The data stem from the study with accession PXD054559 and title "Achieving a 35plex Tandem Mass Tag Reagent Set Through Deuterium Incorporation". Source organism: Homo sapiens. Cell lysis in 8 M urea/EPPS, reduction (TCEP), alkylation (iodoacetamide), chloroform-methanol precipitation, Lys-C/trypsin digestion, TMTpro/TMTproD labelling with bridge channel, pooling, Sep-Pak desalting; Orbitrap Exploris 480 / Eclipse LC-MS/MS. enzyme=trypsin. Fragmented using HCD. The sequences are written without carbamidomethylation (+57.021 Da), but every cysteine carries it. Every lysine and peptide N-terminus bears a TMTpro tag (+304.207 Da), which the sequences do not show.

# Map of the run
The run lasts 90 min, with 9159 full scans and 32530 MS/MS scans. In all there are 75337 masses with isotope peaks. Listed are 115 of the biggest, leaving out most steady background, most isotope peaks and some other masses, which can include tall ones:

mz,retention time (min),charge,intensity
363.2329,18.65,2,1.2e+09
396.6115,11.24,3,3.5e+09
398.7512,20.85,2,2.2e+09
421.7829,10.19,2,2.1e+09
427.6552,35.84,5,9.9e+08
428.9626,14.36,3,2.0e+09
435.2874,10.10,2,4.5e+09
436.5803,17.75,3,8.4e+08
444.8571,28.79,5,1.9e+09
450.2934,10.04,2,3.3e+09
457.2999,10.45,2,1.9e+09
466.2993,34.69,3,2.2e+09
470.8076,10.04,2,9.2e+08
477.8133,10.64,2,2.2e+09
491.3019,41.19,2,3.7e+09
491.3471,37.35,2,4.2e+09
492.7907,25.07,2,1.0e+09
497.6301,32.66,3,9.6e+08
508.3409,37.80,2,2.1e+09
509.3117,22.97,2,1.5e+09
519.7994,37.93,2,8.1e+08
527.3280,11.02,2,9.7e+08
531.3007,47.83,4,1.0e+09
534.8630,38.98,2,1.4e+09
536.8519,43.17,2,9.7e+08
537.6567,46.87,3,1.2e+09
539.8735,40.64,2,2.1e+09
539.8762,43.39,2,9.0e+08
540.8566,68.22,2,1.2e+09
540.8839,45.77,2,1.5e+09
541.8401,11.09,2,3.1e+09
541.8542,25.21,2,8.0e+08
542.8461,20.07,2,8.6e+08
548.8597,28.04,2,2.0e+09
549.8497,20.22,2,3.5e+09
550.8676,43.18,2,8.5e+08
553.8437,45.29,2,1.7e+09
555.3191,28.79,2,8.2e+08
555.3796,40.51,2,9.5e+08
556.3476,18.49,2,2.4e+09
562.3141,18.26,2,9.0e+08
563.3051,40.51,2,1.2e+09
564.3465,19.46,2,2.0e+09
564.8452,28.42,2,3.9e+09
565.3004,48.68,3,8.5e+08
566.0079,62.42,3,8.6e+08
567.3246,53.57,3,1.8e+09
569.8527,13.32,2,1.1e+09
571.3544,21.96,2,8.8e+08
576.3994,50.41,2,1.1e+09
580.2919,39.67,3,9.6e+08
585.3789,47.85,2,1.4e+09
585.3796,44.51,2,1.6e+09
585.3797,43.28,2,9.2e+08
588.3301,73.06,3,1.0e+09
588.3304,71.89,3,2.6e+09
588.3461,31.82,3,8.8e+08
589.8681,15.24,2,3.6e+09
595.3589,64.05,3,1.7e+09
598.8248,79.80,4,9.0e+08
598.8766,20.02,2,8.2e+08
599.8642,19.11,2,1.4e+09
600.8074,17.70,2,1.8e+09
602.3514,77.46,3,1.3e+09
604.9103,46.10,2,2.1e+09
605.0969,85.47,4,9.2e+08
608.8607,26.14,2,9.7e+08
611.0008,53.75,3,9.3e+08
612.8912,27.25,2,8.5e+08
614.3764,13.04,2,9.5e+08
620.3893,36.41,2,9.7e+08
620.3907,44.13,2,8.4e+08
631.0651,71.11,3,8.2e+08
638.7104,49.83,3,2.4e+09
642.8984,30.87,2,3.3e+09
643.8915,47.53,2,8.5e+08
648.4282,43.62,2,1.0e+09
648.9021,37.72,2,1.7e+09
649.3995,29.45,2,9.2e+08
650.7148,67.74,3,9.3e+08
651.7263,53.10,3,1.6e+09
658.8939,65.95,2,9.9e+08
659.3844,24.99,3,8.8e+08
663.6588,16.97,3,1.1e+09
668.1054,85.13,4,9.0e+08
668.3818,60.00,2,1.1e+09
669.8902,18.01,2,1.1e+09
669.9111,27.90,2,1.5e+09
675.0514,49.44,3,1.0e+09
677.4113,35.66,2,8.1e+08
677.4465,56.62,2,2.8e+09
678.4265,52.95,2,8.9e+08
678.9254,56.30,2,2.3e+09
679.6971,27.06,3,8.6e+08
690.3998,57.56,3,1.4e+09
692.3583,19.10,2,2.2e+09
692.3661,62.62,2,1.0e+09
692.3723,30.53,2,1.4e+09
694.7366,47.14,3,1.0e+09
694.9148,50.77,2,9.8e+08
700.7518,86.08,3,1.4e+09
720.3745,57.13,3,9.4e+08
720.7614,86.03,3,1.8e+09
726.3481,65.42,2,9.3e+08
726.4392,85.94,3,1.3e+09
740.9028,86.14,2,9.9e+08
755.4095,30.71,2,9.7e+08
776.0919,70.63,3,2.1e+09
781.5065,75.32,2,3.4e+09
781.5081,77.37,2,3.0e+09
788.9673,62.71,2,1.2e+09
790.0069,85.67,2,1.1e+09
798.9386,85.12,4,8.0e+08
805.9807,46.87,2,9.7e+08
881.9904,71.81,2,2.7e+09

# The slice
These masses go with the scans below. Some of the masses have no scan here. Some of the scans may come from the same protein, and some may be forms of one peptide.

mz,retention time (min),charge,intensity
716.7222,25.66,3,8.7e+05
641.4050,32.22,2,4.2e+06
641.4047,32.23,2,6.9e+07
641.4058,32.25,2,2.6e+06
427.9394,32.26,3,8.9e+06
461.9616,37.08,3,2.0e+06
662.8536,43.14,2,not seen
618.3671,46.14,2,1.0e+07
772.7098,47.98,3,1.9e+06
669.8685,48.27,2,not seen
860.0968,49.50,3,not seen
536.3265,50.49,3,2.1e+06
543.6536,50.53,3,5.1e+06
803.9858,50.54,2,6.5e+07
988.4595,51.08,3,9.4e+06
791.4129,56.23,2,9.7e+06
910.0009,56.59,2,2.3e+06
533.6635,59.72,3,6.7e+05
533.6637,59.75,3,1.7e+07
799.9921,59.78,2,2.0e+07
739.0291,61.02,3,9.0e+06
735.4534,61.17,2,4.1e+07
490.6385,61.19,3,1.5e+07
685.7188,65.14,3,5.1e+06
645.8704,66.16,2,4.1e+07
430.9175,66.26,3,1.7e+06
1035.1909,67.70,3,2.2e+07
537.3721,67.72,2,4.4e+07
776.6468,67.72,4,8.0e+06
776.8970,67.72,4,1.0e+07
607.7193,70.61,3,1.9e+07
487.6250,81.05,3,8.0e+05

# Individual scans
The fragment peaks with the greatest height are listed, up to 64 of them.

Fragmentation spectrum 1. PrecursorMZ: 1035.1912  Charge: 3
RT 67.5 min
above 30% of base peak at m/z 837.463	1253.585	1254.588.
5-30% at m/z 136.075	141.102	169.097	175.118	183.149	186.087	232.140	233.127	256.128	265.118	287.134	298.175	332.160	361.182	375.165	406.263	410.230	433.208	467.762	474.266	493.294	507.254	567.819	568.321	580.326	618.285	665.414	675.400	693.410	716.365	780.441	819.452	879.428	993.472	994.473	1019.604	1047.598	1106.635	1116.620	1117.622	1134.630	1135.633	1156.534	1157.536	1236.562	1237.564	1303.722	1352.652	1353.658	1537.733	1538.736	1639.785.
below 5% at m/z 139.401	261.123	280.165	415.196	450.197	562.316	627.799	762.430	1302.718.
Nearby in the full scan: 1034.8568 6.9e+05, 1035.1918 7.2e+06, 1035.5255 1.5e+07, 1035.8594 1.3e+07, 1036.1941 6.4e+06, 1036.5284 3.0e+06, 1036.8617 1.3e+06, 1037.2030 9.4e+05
Annotation:
136.075 immonium Y
141.102 PA-CO internal
169.097 PA internal
175.118 y1
186.087 GQ internal
232.140 y2
233.127 PY-CO internal
256.128 SPA internal
261.123 PY internal
265.118 YT internal
280.165 PLS-H2O internal
287.134 TGQ internal
298.175 PLS internal
332.160 PAY internal
361.182 y3
375.165 PYN internal
406.263 b1
433.208 PAYT internal
450.197 YTGQ internal
474.266 y4
493.294 b2
562.316 b3-H2O
580.326 b3
618.285 PAYTGQ internal
665.414 a4
675.400 b4-H2O
693.410 b4
716.365 y6
762.430 b5-H2O
780.441 b5
819.452 b6-H2O
837.463 b6
879.428 y7
993.472 y8
994.473 y8 isotope
1019.604 a8
1047.598 b8
1106.635 a9
1116.620 b9-H2O
1117.622 b9-H2O isotope
1134.630 b9
1135.633 b9 isotope
1156.534 y9
1157.536 y9 isotope
1236.562 y10-NH3
1237.564 y10-NH3 isotope
1253.585 y10
1254.588 y10 isotope
1302.718 b11
1303.722 b11 isotope
1352.652 y11
1537.733 y13
Best hit: TSSISGPLSPAYTGQVPYNYNQLEGR - almost certain

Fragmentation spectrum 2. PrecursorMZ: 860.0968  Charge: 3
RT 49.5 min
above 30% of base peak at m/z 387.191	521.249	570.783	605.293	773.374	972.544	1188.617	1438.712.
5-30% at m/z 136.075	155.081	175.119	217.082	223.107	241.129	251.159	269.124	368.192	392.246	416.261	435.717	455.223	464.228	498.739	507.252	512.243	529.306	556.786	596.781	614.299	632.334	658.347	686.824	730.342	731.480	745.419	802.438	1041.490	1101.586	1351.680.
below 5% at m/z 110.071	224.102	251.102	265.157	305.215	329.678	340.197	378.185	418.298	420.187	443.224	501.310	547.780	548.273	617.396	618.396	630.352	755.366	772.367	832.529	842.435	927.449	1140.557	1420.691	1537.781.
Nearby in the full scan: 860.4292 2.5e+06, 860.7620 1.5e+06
Annotation:
110.071 immonium H
136.075 immonium Y
155.081 PG internal
175.119 y1
217.082 SE internal
223.107 SY-CO internal
251.102 SY internal
265.157 b2 2+
269.124 PGN internal
305.215 cleaved tag
329.678 b3 2+
368.192 PGNV internal
378.185 b4-H2O 2+
387.191 b4 2+
392.246 b1
416.261 y3
435.717 b5 2+
455.223 b6-H2O 2+
464.228 b6 2+
501.310 a2
512.243 b7-H2O 2+
521.249 b7 2+
529.306 b2
570.783 b8 2+
605.293 b9-H2O 2+
614.299 b9 2+
630.352 a3
632.334 y5
658.347 b3
686.824 b10-H2O 2+
730.342 b11-H2O 2+
745.419 y6
755.366 b4-H2O
773.374 b4
802.438 y7
842.435 y8-NH3
927.449 b6
972.544 y9
1041.490 b7
1101.586 y10
1140.557 b8
1188.617 y11
1351.680 y12
1420.691 y13-H2O
1438.712 y13
1537.781 y14
Best hit: SHEDPGNVSYSEIGGLSEQIR - almost certain

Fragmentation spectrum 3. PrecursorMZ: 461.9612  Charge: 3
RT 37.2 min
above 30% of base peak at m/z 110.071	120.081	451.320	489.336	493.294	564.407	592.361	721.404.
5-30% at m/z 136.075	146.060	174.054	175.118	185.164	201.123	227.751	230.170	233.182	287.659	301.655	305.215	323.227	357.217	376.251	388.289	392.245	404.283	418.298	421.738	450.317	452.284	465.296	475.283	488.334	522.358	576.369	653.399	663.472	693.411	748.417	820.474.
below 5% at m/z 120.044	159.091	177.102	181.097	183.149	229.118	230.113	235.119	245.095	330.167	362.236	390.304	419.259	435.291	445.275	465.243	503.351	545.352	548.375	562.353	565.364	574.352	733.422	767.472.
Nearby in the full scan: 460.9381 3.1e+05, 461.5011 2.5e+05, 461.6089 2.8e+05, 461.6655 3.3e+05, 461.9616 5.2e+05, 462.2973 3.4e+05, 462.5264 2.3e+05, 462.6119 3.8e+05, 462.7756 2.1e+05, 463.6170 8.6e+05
Annotation:
201.123 TV internal
229.118 VE internal
305.215 cleaved tag
330.167 TVE internal
392.245 b1
451.320 y1
465.296 a2
475.283 b2-H2O
493.294 b2
564.407 y2
574.352 b3-H2O
592.361 b3
663.472 y3
693.411 a4
721.404 b4
820.474 b5
Best hit: STVEVIK - about even or STVEVLK - less likely
The sequence fits with Ile and with Leu.

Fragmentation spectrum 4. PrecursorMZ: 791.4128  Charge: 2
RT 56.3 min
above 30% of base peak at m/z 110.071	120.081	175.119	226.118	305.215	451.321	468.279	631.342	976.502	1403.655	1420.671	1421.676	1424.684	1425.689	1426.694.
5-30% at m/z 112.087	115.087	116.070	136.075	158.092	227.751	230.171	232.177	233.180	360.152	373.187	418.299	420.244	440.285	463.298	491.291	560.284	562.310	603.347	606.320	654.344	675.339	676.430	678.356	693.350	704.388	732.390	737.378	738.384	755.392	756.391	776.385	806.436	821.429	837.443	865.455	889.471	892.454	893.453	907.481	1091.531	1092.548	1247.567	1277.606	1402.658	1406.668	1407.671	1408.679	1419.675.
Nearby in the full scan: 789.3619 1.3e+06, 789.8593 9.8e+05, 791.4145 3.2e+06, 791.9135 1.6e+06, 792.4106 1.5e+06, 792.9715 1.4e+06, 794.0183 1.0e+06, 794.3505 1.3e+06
Annotation:
112.087 immonium R-NH3
158.092 y1-NH3
175.119 y1
305.215 cleaved tag
360.152 y3-NH3
463.298 a1
491.291 b1
606.320 b2
675.339 y6
693.350 b3
776.385 y7
806.436 b4
889.471 y8
907.481 b5
976.502 y9
1091.531 y10
Best hit: WDSLTGQLSDR - almost certain

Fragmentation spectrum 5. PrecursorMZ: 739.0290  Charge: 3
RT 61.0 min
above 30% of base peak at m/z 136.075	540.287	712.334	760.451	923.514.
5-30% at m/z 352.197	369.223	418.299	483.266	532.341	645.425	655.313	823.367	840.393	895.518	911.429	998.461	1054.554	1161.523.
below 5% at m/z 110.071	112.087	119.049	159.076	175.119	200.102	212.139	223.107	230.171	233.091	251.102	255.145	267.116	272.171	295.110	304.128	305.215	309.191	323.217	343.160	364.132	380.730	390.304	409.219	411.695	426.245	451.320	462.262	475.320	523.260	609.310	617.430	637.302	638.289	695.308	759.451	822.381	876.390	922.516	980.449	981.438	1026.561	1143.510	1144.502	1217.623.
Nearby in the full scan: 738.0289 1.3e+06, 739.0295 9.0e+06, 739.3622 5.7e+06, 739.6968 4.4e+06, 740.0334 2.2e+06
Annotation:
112.087 immonium R-NH3
136.075 immonium Y
159.076 SA internal
175.119 y1
200.102 AQ internal
223.107 YS-CO internal
233.091 YS-H2O internal
251.102 YS internal
255.145 y2-NH3
267.116 YM-CO internal
272.171 y2
295.110 YM internal
305.215 cleaved tag
343.160 GGLD internal
352.197 y3-NH3
369.223 y3
390.304 a1
409.219 y4-NH3
418.299 b1
426.245 y4
475.320 b2
483.266 y5
523.260 y6-NH3
532.341 b3
540.287 y6
617.430 a4
638.289 y7-NH3
645.425 b4
655.313 y7
695.308 y8-NH3
712.334 y8
760.451 b5
823.367 y9-NH3
840.393 y9
895.518 a6
911.429 y10
923.514 b6
980.449 y11-H2O
981.438 y11-NH3
998.461 y11
1026.561 a7
1054.554 b7
1143.510 y12-H2O
1144.502 y12-NH3
1161.523 y12
1217.623 b8
Best hit: LGGLDYMYSAQGN(+0.98)GGGPPR - almost certain

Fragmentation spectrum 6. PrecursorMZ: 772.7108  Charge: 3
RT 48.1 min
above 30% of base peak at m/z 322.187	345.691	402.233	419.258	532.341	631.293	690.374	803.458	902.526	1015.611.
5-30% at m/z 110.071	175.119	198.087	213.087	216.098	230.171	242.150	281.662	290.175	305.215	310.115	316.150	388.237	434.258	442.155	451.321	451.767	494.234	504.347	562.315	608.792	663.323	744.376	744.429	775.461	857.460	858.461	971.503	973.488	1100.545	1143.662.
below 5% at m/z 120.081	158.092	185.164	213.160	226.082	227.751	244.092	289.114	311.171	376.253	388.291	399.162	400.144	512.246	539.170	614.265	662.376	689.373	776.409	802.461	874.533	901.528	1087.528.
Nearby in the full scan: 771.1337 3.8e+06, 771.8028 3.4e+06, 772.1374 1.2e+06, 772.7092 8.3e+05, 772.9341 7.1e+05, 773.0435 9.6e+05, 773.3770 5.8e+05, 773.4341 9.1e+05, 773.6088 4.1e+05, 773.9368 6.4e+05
Annotation:
110.071 immonium H
120.081 immonium F
158.092 y1-NH3
175.119 y1
305.215 cleaved tag
310.115 HGD internal
316.150 y5 2+
322.187 y2
419.258 b1
442.155 PDND internal
494.234 y4
504.347 a2
532.341 b2
614.265 y5-NH3
631.293 y5
744.376 y6
857.460 y7
858.461 b5
971.503 y8
973.488 b6
1087.528 b7
1100.545 y9
Best hit: NLPDNDNEENLIHGDFR - almost certain

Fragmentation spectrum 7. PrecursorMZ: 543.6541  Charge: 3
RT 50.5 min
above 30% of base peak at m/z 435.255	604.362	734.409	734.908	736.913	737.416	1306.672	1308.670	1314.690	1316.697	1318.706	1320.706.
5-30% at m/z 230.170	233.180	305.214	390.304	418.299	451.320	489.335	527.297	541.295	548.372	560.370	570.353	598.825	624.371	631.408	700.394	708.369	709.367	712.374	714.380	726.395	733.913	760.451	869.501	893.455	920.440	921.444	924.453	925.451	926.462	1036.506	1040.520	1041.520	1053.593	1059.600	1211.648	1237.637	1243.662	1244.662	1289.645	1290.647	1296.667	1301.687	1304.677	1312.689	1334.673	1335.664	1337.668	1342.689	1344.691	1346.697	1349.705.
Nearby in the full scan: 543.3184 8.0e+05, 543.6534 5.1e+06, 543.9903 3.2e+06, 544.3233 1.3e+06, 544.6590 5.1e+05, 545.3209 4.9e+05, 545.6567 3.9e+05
Annotation:
305.214 cleaved tag
390.304 a1
418.299 b1
435.255 y5 2+
451.320 y1
489.335 b2
548.372 y2
560.370 b3
631.408 b4
760.451 b5
869.501 y5
1211.648 y9
Best hit: LAAAEGLEPK, carrying a sodium ion in place of a proton (+21.982 Da) at an undetermined site - about even

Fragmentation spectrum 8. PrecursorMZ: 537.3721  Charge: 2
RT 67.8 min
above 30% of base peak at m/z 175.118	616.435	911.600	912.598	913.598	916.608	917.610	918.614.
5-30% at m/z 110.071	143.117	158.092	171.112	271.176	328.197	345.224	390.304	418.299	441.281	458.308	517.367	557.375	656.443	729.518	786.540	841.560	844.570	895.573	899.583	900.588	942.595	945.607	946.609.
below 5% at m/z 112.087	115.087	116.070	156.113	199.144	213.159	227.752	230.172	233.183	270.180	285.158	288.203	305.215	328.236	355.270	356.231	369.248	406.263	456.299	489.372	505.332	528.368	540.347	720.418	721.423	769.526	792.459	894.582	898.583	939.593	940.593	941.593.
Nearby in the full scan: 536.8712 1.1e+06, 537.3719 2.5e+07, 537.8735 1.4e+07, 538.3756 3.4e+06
Annotation:
112.087 immonium R-NH3
158.092 y1-NH3
175.118 y1
270.180 VLG internal
271.176 y2-NH3
288.203 y2
305.215 cleaved tag
328.197 y3-NH3
345.224 y3
369.248 VVLG internal
390.304 a1
418.299 b1
441.281 y4-NH3
458.308 y4
489.372 a2
517.367 b2
528.368 parent-H2O 2+
540.347 y5-NH3
557.375 y5
616.435 b3
656.443 y6
729.518 b4
786.540 b5
Best hit: LVVLGIR - highly likely

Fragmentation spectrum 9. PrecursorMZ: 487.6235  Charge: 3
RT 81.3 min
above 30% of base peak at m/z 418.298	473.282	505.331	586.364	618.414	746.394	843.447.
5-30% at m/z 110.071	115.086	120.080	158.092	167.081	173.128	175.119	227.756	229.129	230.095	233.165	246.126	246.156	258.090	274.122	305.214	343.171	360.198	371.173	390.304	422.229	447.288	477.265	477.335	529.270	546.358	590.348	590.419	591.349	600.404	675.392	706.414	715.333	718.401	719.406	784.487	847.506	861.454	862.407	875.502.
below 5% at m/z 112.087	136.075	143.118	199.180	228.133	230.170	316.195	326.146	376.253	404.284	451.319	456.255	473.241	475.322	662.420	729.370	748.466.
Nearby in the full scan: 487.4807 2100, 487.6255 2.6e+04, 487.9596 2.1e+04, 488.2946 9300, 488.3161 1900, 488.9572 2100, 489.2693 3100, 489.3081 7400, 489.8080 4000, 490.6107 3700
Annotation:
112.087 immonium R-NH3
158.092 y1-NH3
175.119 y1
228.133 LN internal
229.129 y2-NH3
230.095 PC-CO internal
246.126 CI-CO internal
246.156 y2
258.090 PC internal
274.122 CI internal
305.214 cleaved tag
343.171 y3-NH3
360.198 y3
371.173 LPC internal
390.304 a1
418.298 b1
422.229 y7 2+
456.255 y4-NH3
473.282 y4
477.335 a2
505.331 b2
586.364 y5
590.419 a3
600.404 b3-H2O
618.414 b3
729.370 y6-NH3
746.394 y6
843.447 y7
847.506 a5
875.502 b5
Best hit: LSLPCILNAR - almost certain

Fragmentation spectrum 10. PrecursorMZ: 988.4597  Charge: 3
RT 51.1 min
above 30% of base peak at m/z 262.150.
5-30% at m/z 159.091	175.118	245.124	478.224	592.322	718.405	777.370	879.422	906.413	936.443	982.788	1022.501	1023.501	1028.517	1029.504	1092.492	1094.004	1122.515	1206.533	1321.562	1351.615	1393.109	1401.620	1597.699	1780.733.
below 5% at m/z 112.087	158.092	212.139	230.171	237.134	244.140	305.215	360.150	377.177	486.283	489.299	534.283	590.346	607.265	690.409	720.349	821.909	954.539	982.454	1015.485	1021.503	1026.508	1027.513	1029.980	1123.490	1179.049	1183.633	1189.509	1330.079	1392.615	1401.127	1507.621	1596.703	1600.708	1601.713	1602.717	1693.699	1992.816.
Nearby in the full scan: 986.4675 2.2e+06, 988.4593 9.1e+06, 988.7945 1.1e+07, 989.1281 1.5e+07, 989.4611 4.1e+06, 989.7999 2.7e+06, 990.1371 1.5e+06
Annotation:
112.087 immonium R-NH3
158.092 y1-NH3
159.091 immonium W
175.118 y1
244.140 y2-H2O
245.124 y2-NH3
262.150 y2
305.215 cleaved tag
360.150 y3-NH3
377.177 y3
478.224 y4
486.283 b6 2+
489.299 b2
590.346 b3
592.322 b8 2+
607.265 y5
690.409 a4
718.405 b4
720.349 y6
777.370 y7
821.909 b12 2+
879.422 b13 2+
906.413 y8
936.443 b14 2+
954.539 b6-NH3
982.454 parent-H2O 3+
982.788 parent-NH3 3+
1092.492 y9
1094.004 b16 2+
1122.515 b17 2+
1123.490 y19 2+
1179.049 b18 2+
1183.633 b8
1189.509 y10-NH3
1206.533 y10
1321.562 y11
1351.615 b21 2+
1507.621 y13
1693.699 y14
1780.733 y15
1992.816 y17
Best hit: PSTQPRPDSWGEDNWEGLETDSR - almost certain

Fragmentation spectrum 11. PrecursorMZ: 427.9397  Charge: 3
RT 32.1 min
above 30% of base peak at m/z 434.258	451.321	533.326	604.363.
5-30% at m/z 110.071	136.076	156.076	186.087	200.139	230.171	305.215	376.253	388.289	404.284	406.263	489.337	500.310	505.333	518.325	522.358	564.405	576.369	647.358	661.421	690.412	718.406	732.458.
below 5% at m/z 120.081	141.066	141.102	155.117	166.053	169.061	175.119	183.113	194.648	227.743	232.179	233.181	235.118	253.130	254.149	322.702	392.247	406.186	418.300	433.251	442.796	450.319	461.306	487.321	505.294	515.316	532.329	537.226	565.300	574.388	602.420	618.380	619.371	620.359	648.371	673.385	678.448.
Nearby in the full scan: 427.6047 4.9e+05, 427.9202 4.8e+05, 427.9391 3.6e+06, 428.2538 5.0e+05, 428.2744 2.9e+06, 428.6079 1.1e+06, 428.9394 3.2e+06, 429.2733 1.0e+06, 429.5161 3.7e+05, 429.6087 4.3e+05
Annotation:
186.087 AGG internal
305.215 cleaved tag
404.284 b1
451.321 y1
505.333 a2
515.316 b2-H2O
533.326 b2
564.405 y2
576.369 a3
604.363 b3
661.421 y4-NH3
678.448 y4
690.412 a5
718.406 b5
732.458 y5-NH3
Best hit: VEAGGLK - highly likely

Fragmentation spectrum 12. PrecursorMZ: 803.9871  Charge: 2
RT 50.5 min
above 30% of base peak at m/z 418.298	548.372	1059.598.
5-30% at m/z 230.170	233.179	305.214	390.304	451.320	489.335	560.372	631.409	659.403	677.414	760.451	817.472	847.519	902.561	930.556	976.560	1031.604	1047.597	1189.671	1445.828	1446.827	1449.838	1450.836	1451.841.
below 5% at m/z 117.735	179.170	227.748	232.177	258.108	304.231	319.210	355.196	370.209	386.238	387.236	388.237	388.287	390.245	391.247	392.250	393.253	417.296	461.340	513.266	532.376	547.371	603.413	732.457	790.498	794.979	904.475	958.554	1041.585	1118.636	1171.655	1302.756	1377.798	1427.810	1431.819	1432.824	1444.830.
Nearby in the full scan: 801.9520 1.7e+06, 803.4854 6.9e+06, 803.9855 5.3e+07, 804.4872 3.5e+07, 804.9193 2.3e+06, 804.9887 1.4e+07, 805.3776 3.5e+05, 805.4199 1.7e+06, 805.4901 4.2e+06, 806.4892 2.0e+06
Annotation:
258.108 AEG internal
305.214 cleaved tag
390.304 a1
418.298 b1
451.320 y1
461.340 a2
489.335 b2
532.376 a3
548.372 y2
560.372 b3
603.413 a4
631.409 b4
659.403 y3-H2O
677.414 y3
732.457 a5
760.451 b5
790.498 y4
794.979 parent-H2O 2+
817.472 b6
847.519 y5
902.561 a7
930.556 b7
958.554 y6-H2O
976.560 y6
1031.604 a8
1041.585 b8-H2O
1047.597 y7
1059.598 b8
1118.636 y8
1171.655 y9-H2O
1189.671 y9
Best hit: LAAAEGLEPK - almost certain

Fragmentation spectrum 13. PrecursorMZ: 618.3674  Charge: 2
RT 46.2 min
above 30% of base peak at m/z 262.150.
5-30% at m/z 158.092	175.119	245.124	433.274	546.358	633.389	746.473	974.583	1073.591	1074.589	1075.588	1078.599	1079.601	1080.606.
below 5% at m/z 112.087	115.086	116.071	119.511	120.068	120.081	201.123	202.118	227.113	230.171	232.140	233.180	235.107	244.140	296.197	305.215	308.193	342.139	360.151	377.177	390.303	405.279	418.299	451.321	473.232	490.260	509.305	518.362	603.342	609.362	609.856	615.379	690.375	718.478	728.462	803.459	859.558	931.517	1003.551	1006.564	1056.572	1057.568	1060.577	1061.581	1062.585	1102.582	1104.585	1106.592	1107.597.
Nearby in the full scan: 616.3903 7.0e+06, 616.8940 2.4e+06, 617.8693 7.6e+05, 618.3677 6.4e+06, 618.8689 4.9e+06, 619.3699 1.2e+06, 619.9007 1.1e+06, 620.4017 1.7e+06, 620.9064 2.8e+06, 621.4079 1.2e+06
Annotation:
112.087 immonium R-NH3
158.092 y1-NH3
175.119 y1
201.123 LS internal
244.140 y2-H2O
245.124 y2-NH3
262.150 y2
305.215 cleaved tag
360.151 y3-NH3
377.177 y3
405.279 a1
433.274 b1
473.232 y4-NH3
490.260 y4
518.362 a2
546.358 b2
603.342 y5
609.362 parent-H2O 2+
609.856 parent-NH3 2+
615.379 b3-H2O
633.389 b3
690.375 y6
718.478 a4
728.462 b4-H2O
746.473 b4
803.459 y7
859.558 b5
974.583 b6
Best hit: QLSLLDSR - almost certain

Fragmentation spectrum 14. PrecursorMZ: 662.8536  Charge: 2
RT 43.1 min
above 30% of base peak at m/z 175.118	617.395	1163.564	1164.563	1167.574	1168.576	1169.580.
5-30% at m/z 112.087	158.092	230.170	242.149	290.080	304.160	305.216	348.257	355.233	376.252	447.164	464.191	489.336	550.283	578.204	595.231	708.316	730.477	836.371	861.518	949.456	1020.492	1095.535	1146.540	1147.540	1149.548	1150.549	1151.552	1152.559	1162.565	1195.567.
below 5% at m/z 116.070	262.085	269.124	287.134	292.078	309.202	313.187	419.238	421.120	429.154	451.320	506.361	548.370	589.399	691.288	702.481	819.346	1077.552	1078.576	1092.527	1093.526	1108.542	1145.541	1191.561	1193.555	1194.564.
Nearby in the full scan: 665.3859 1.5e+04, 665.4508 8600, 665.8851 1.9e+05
Annotation:
112.087 immonium R-NH3
158.092 y1-NH3
175.118 y1
287.134 y2-NH3
304.160 y2
305.216 cleaved tag
348.257 a1
355.233 LQI internal
376.252 b1
421.120 MCE internal
447.164 y3-NH3
464.191 y3
489.336 b2
578.204 y4-NH3
589.399 a3
595.231 y4
617.395 b3
691.288 y5-NH3
702.481 a4
708.316 y5
730.477 b4
819.346 y6-NH3
836.371 y6
861.518 b5
949.456 y7
Best hit: ALQIMCER - almost certain

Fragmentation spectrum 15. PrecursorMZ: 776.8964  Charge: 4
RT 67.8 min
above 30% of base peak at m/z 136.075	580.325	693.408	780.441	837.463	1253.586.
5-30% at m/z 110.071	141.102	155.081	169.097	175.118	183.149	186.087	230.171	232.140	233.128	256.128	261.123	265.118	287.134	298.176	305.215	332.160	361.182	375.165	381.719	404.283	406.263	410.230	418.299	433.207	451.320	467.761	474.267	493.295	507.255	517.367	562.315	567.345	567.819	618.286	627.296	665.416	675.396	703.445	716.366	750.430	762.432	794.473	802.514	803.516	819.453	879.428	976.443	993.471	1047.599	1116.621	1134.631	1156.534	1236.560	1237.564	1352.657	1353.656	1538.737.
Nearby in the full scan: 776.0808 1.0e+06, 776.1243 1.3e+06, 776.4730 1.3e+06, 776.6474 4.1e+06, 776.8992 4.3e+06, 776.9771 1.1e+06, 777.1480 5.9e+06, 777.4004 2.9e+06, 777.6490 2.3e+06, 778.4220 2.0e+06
Annotation:
136.075 immonium Y
141.102 PA-CO internal
155.081 GP internal
169.097 PA internal
175.118 y1
186.087 GQ internal
232.140 y2
233.128 PY-CO internal
256.128 SPA internal
261.123 PY internal
265.118 YT internal
287.134 TGQ internal
298.176 PLS internal
305.215 cleaved tag
332.160 PAY internal
361.182 y3
375.165 PYN internal
406.263 b1
433.207 PAYT internal
474.267 y4
493.295 b2
562.315 b3-H2O
580.325 b3
618.286 y10-H2O 2+
627.296 y10 2+
665.416 a4
675.396 b4-H2O
693.408 b4
716.366 y6
762.432 b5-H2O
780.441 b5
819.453 b6-H2O
837.463 b6
879.428 y7
976.443 y8-NH3
993.471 y8
1047.599 b8
1116.621 b9-H2O
1134.631 b9
1156.534 y9
1236.560 y10-NH3
1237.564 y10-NH3 isotope
1253.586 y10
1352.657 y11
1353.656 y11 isotope
Best hit: TSSISGPLSPAYTGQVPYNYNQLEGR at M+1 - highly likely

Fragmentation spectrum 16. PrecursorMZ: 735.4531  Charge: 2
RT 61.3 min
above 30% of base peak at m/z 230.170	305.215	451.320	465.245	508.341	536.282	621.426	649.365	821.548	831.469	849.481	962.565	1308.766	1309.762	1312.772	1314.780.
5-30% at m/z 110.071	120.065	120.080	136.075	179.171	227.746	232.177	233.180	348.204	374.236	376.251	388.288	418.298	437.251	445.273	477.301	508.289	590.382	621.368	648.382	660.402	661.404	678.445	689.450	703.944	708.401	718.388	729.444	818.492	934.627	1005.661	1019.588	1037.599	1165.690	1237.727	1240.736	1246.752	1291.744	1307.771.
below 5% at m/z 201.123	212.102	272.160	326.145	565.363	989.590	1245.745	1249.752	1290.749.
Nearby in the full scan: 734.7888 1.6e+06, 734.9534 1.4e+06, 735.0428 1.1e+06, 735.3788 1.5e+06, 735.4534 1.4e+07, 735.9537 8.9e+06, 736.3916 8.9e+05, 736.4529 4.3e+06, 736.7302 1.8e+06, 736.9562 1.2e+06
Annotation:
201.123 IS internal
272.160 AIS internal
305.215 cleaved tag
437.251 a1
451.320 y1
465.245 b1
508.289 a2
508.341 y2
536.282 b2
621.368 a3
621.426 y3
649.365 b3
718.388 b4-H2O
821.548 y5
831.469 b5-H2O
849.481 b5
934.627 y6
962.565 b6
1005.661 y7
1019.588 b7
Best hit: CAISILGK - almost certain

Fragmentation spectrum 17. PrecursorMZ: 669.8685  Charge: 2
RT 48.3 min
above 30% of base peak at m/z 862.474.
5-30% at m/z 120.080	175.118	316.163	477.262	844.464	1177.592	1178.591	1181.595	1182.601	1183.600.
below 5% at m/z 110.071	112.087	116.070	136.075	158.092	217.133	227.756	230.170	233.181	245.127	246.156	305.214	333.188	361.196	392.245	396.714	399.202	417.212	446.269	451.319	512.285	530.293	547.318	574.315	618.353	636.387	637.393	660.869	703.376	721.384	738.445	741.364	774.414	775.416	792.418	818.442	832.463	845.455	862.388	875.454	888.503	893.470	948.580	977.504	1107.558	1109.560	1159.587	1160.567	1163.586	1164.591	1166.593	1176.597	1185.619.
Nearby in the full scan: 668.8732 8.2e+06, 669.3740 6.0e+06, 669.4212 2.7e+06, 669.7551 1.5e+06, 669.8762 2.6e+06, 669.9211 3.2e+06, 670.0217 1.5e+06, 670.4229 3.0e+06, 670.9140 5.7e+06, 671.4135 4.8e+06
Annotation:
112.087 immonium R-NH3
120.080 immonium F
158.092 y1-NH3
175.118 y1
217.133 PF-CO internal
245.127 PF internal
246.156 y2
305.214 cleaved tag
316.163 y3-NH3
333.188 y3
417.212 PFAT internal
446.269 y4
477.262 b2
530.293 y5-NH3
547.318 y5
574.315 b3
618.353 y6
660.869 parent-H2O 2+
703.376 b4-H2O
721.384 b4
774.414 b5-H2O
792.418 b5
844.464 y8-H2O
845.455 y8-NH3
862.474 y8
875.454 b6-H2O
893.470 b6
977.504 y9
Best hit: GDPFATLSAR - almost certain

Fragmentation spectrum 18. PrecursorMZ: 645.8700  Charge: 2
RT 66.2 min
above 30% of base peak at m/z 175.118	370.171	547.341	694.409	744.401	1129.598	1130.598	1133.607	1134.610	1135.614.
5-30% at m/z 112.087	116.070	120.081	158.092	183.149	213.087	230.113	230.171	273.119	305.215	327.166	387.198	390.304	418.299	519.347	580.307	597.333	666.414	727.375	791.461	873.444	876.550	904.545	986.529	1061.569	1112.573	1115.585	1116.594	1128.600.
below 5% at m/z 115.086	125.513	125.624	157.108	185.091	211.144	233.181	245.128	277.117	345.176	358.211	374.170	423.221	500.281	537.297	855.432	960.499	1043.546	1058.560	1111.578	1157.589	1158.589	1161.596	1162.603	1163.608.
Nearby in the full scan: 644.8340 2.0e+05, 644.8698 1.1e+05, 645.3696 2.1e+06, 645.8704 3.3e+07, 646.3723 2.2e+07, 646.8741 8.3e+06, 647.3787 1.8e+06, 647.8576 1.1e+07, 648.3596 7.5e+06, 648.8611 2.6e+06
Annotation:
112.087 immonium R-NH3
120.081 immonium F
157.108 y1-H2O
158.092 y1-NH3
175.118 y1
183.149 PL-CO internal
185.091 PD-CO internal
211.144 PL internal
213.087 PD internal
245.128 FP internal
273.119 y2-NH3
277.117 EF internal
305.215 cleaved tag
358.211 FPL internal
370.171 y3-NH3
374.170 EFP internal
387.198 y3
390.304 a1
418.299 b1
423.221 PLPD internal
500.281 y4
519.347 a2
547.341 b2
580.307 y5-NH3
597.333 y5
666.414 a3
694.409 b3
727.375 y6-NH3
744.401 y6
791.461 b4
855.432 y7-H2O
873.444 y7
876.550 a5
904.545 b5
Best hit: IEFPLPDR - almost certain

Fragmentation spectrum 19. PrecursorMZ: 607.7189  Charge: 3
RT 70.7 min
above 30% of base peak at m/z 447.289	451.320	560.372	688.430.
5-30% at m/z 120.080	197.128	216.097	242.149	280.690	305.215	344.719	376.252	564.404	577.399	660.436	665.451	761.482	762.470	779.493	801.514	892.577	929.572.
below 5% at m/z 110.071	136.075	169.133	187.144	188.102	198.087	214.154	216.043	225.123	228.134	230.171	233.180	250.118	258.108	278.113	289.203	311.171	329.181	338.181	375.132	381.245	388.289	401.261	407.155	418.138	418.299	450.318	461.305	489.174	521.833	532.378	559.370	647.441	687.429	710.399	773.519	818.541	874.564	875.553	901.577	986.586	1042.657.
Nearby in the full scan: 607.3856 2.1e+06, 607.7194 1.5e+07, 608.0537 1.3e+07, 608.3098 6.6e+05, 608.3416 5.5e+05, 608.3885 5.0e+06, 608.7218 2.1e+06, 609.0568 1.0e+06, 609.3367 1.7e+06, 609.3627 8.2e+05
Annotation:
188.102 NT-CO internal
198.087 NT-H2O internal
214.154 LQ-CO internal
216.097 NT internal
228.134 LN internal
242.149 LQ internal
305.215 cleaved tag
311.171 LNT-H2O internal
329.181 LNT internal
376.252 b1
381.245 y4-H2O 2+
447.289 b2
451.320 y1
532.378 a3
560.372 b3
564.404 y2
647.441 y3-H2O
660.436 a4
665.451 y3
688.430 b4
761.482 y4-H2O
762.470 y4-NH3
773.519 a5
779.493 y4
801.514 b5
874.564 y5-H2O
875.553 y5-NH3
892.577 y5
901.577 a6
929.572 b6
1042.657 b7
Best hit: AALQLQLNTIK - almost certain

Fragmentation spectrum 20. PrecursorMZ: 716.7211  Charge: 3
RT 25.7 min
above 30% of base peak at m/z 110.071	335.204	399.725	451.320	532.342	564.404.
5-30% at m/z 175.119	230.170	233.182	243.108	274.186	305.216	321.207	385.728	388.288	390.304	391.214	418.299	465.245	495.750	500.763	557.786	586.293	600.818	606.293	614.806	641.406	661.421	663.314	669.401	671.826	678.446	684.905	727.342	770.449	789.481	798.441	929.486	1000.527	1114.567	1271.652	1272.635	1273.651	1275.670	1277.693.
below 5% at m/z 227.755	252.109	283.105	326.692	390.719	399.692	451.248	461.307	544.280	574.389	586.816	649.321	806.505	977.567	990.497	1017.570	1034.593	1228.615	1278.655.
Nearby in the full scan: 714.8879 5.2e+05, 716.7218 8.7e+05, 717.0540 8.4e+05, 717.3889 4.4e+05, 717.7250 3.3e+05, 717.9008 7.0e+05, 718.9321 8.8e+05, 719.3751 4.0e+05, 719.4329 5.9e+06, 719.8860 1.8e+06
Annotation:
110.071 immonium H
243.108 NQ internal
252.109 NH internal
305.216 cleaved tag
326.692 b3-NH3 2+
335.204 b3 2+
390.304 a1
390.719 b4-H2O 2+
391.214 b4-NH3 2+
399.725 b4 2+
418.299 b1
451.320 y1
465.245 b5 2+
500.763 b6 2+
532.342 b2
557.786 b7 2+
564.404 y2
586.293 b8 2+
606.293 b9-NH3 2+
614.806 b9 2+
641.406 a3
661.421 y3-NH3
663.314 b10-NH3 2+
669.401 b3
671.826 b10 2+
678.446 y3
727.342 b11-NH3 2+
770.449 a4
789.481 y4-NH3
798.441 b4
806.505 y4
929.486 b5
977.567 y6
1000.527 b6
1017.570 y7-NH3
1034.593 y7
1114.567 b7
1228.615 b9
Best hit: INHEMANGGNQNLK - almost certain

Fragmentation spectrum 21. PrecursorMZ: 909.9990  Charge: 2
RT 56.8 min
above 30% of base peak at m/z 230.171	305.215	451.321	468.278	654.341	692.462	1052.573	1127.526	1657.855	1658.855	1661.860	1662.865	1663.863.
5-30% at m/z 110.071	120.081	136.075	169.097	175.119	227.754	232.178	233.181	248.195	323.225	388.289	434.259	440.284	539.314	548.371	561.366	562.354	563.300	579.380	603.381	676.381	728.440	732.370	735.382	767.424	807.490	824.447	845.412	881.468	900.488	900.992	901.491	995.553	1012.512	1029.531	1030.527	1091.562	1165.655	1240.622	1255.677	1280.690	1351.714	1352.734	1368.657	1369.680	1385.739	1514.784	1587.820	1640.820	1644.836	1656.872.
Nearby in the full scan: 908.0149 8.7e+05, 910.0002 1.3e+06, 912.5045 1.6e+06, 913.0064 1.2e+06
Annotation:
136.075 immonium Y
305.215 cleaved tag
440.284 a1
451.321 y1
468.278 b1
539.314 b2
561.366 y2-H2O
562.354 y2-NH3
579.380 y2
654.341 b3
692.462 y3
767.424 b4
807.490 y4
824.447 b5
881.468 b6
900.992 parent-H2O 2+
901.491 parent-NH3 2+
995.553 y6
1012.512 b7
1052.573 y7
1127.526 b8
1165.655 y8
1240.622 b9
1280.690 y9
1351.714 y10
Best hit: YADIGGMDIQK - almost certain

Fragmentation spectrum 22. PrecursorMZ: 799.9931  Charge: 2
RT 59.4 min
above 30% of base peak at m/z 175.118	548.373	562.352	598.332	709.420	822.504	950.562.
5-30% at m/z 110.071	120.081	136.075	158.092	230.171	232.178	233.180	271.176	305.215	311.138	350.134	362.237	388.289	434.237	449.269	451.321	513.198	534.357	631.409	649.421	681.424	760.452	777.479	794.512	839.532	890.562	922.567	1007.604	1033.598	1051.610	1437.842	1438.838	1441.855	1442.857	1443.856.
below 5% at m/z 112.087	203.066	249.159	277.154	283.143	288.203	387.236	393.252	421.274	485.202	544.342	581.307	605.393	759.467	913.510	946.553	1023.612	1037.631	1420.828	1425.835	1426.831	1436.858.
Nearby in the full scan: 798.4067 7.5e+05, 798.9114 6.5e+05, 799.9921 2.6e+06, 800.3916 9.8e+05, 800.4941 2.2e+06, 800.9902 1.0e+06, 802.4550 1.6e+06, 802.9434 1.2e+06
Annotation:
120.081 immonium F
305.215 cleaved tag
362.237 b1
421.274 a2
449.269 b2
451.321 y1
534.357 a3
544.342 b3-H2O
548.373 y2
562.352 b3
631.409 y3-H2O
649.421 y3
681.424 a4
709.420 b4
759.467 y4-H2O
760.452 y4-NH3
777.479 y4
794.512 a5
822.504 b5
890.562 y5
922.567 a6
950.562 b6
1023.612 a7
1033.598 b7-H2O
1037.631 y6
1051.610 b7
Best hit: GSLFLQTPK - almost certain

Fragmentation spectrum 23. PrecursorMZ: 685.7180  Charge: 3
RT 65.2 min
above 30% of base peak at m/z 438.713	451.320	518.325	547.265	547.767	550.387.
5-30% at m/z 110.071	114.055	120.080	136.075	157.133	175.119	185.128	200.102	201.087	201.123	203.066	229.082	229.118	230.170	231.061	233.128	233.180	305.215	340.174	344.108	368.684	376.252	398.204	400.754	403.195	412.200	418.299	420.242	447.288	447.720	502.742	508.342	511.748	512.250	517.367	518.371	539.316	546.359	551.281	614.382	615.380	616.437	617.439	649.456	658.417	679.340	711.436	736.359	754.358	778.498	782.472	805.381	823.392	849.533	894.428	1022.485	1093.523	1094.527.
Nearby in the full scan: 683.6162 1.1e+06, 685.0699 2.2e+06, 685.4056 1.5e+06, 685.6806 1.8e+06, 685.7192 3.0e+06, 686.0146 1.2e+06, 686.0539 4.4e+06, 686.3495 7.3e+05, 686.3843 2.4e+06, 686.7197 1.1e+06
Annotation:
305.215 cleaved tag
420.242 b1
451.320 y1
550.387 y2
551.281 b2
649.456 y3
679.340 b3
736.359 b4
778.498 y4
805.381 b5-H2O
823.392 b5
849.533 y5
894.428 b6
1022.485 b7
1093.523 b8
1094.527 b8 isotope
Best hit: DMQGSAQALAEVVK - almost certain

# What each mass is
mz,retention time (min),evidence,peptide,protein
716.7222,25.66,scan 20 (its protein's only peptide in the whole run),INHEMANGGNQNLK,TTC3 (rests on one peptide)
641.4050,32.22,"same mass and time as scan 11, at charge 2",VEAGGLK,SCYL1
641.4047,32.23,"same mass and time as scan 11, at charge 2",VEAGGLK,SCYL1
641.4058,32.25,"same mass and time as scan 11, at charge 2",VEAGGLK,SCYL1
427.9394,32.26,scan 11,VEAGGLK,SCYL1
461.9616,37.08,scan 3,STVEVIK (I or L uncertain),DST (or a close relative)
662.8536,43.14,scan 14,ALQIMCER,ACAD11
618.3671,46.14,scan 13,QLSLLDSR,DST
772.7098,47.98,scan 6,NLPDNDNEENLIHGDFR,ACAD11
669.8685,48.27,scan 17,GDPFATLSAR,SCYL1
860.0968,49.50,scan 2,SHEDPGNVSYSEIGGLSEQIR,PSMC6
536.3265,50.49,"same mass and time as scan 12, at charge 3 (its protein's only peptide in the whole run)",LAAAEGLEPK,PPP1R2 (or a close relative) (rests on one peptide)
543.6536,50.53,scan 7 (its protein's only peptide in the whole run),LAAAEGLEPK with a sodium ion in place of a proton (+21.982 Da) (unlocalised) (only a guess),"PPP1R2 (or a close relative), if the peptide is right (rests on one peptide)"
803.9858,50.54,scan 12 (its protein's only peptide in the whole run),LAAAEGLEPK,PPP1R2 (or a close relative) (rests on one peptide)
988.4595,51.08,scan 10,PSTQPRPDSWGEDNWEGLETDSR,SCYL1
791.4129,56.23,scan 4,WDSLTGQLSDR,DST
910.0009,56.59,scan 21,YADIGGMDIQK,PSMC4
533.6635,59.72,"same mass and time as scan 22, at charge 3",GSLFLQTPK,LDHB
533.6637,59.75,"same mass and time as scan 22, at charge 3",GSLFLQTPK,LDHB
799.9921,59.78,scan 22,GSLFLQTPK,LDHB
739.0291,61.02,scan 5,LGGLDYMYSAQGN(+0.98)GGGPPR,SCYL1
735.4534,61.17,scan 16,CAISILGK,LDHB
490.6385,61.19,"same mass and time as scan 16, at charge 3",CAISILGK,LDHB
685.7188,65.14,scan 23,DMQGSAQALAEVVK,DST
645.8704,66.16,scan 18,IEFPLPDR,PSMC4
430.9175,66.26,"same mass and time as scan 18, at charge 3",IEFPLPDR,PSMC4
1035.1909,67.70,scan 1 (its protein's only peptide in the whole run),TSSISGPLSPAYTGQVPYNYNQLEGR,SPTBN1 (rests on one peptide)
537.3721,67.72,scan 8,LVVLGIR,-
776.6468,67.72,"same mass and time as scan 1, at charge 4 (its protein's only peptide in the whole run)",TSSISGPLSPAYTGQVPYNYNQLEGR,SPTBN1 (rests on one peptide)
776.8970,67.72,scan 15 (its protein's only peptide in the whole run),TSSISGPLSPAYTGQVPYNYNQLEGR at M+1,SPTBN1 (rests on one peptide)
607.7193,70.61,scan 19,AALQLQLNTIK,DST
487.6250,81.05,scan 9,LSLPCILNAR,LDHB

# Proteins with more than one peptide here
- Scans 3, 4, 13, 19 and 23: 5 peptides of Dystonin (DST, Q03001). These scans cover residues 3692-3705, 4717-4727, 4923-4933, 5447-5453 and 5474-5481 of its 7570 residues. 1 of the peptides could also come from a close relative.
- Scans 5, 10, 11 and 17: 4 peptides of N-terminal kinase-like protein (SCYL1, Q96KG9). These scans cover residues 107-113, 157-175 and 736-768 of its 808 residues.
- Scans 6 and 14: 2 peptides of Acyl-CoA dehydrogenase family member 11 (ACAD11, Q709F0). These scans cover residues 208-224 and 646-653 of its 780 residues.
- Scans 9, 16 and 22: 3 peptides of L-lactate dehydrogenase B chain (LDHB, P07195). These scans cover residues 36-43, 69-77 and 290-299 of its 334 residues.
- Scans 18 and 21: 2 peptides of 26S proteasome regulatory subunit 6B (PSMC4, P43686). These scans cover residues 164-174 and 331-338 of its 418 residues.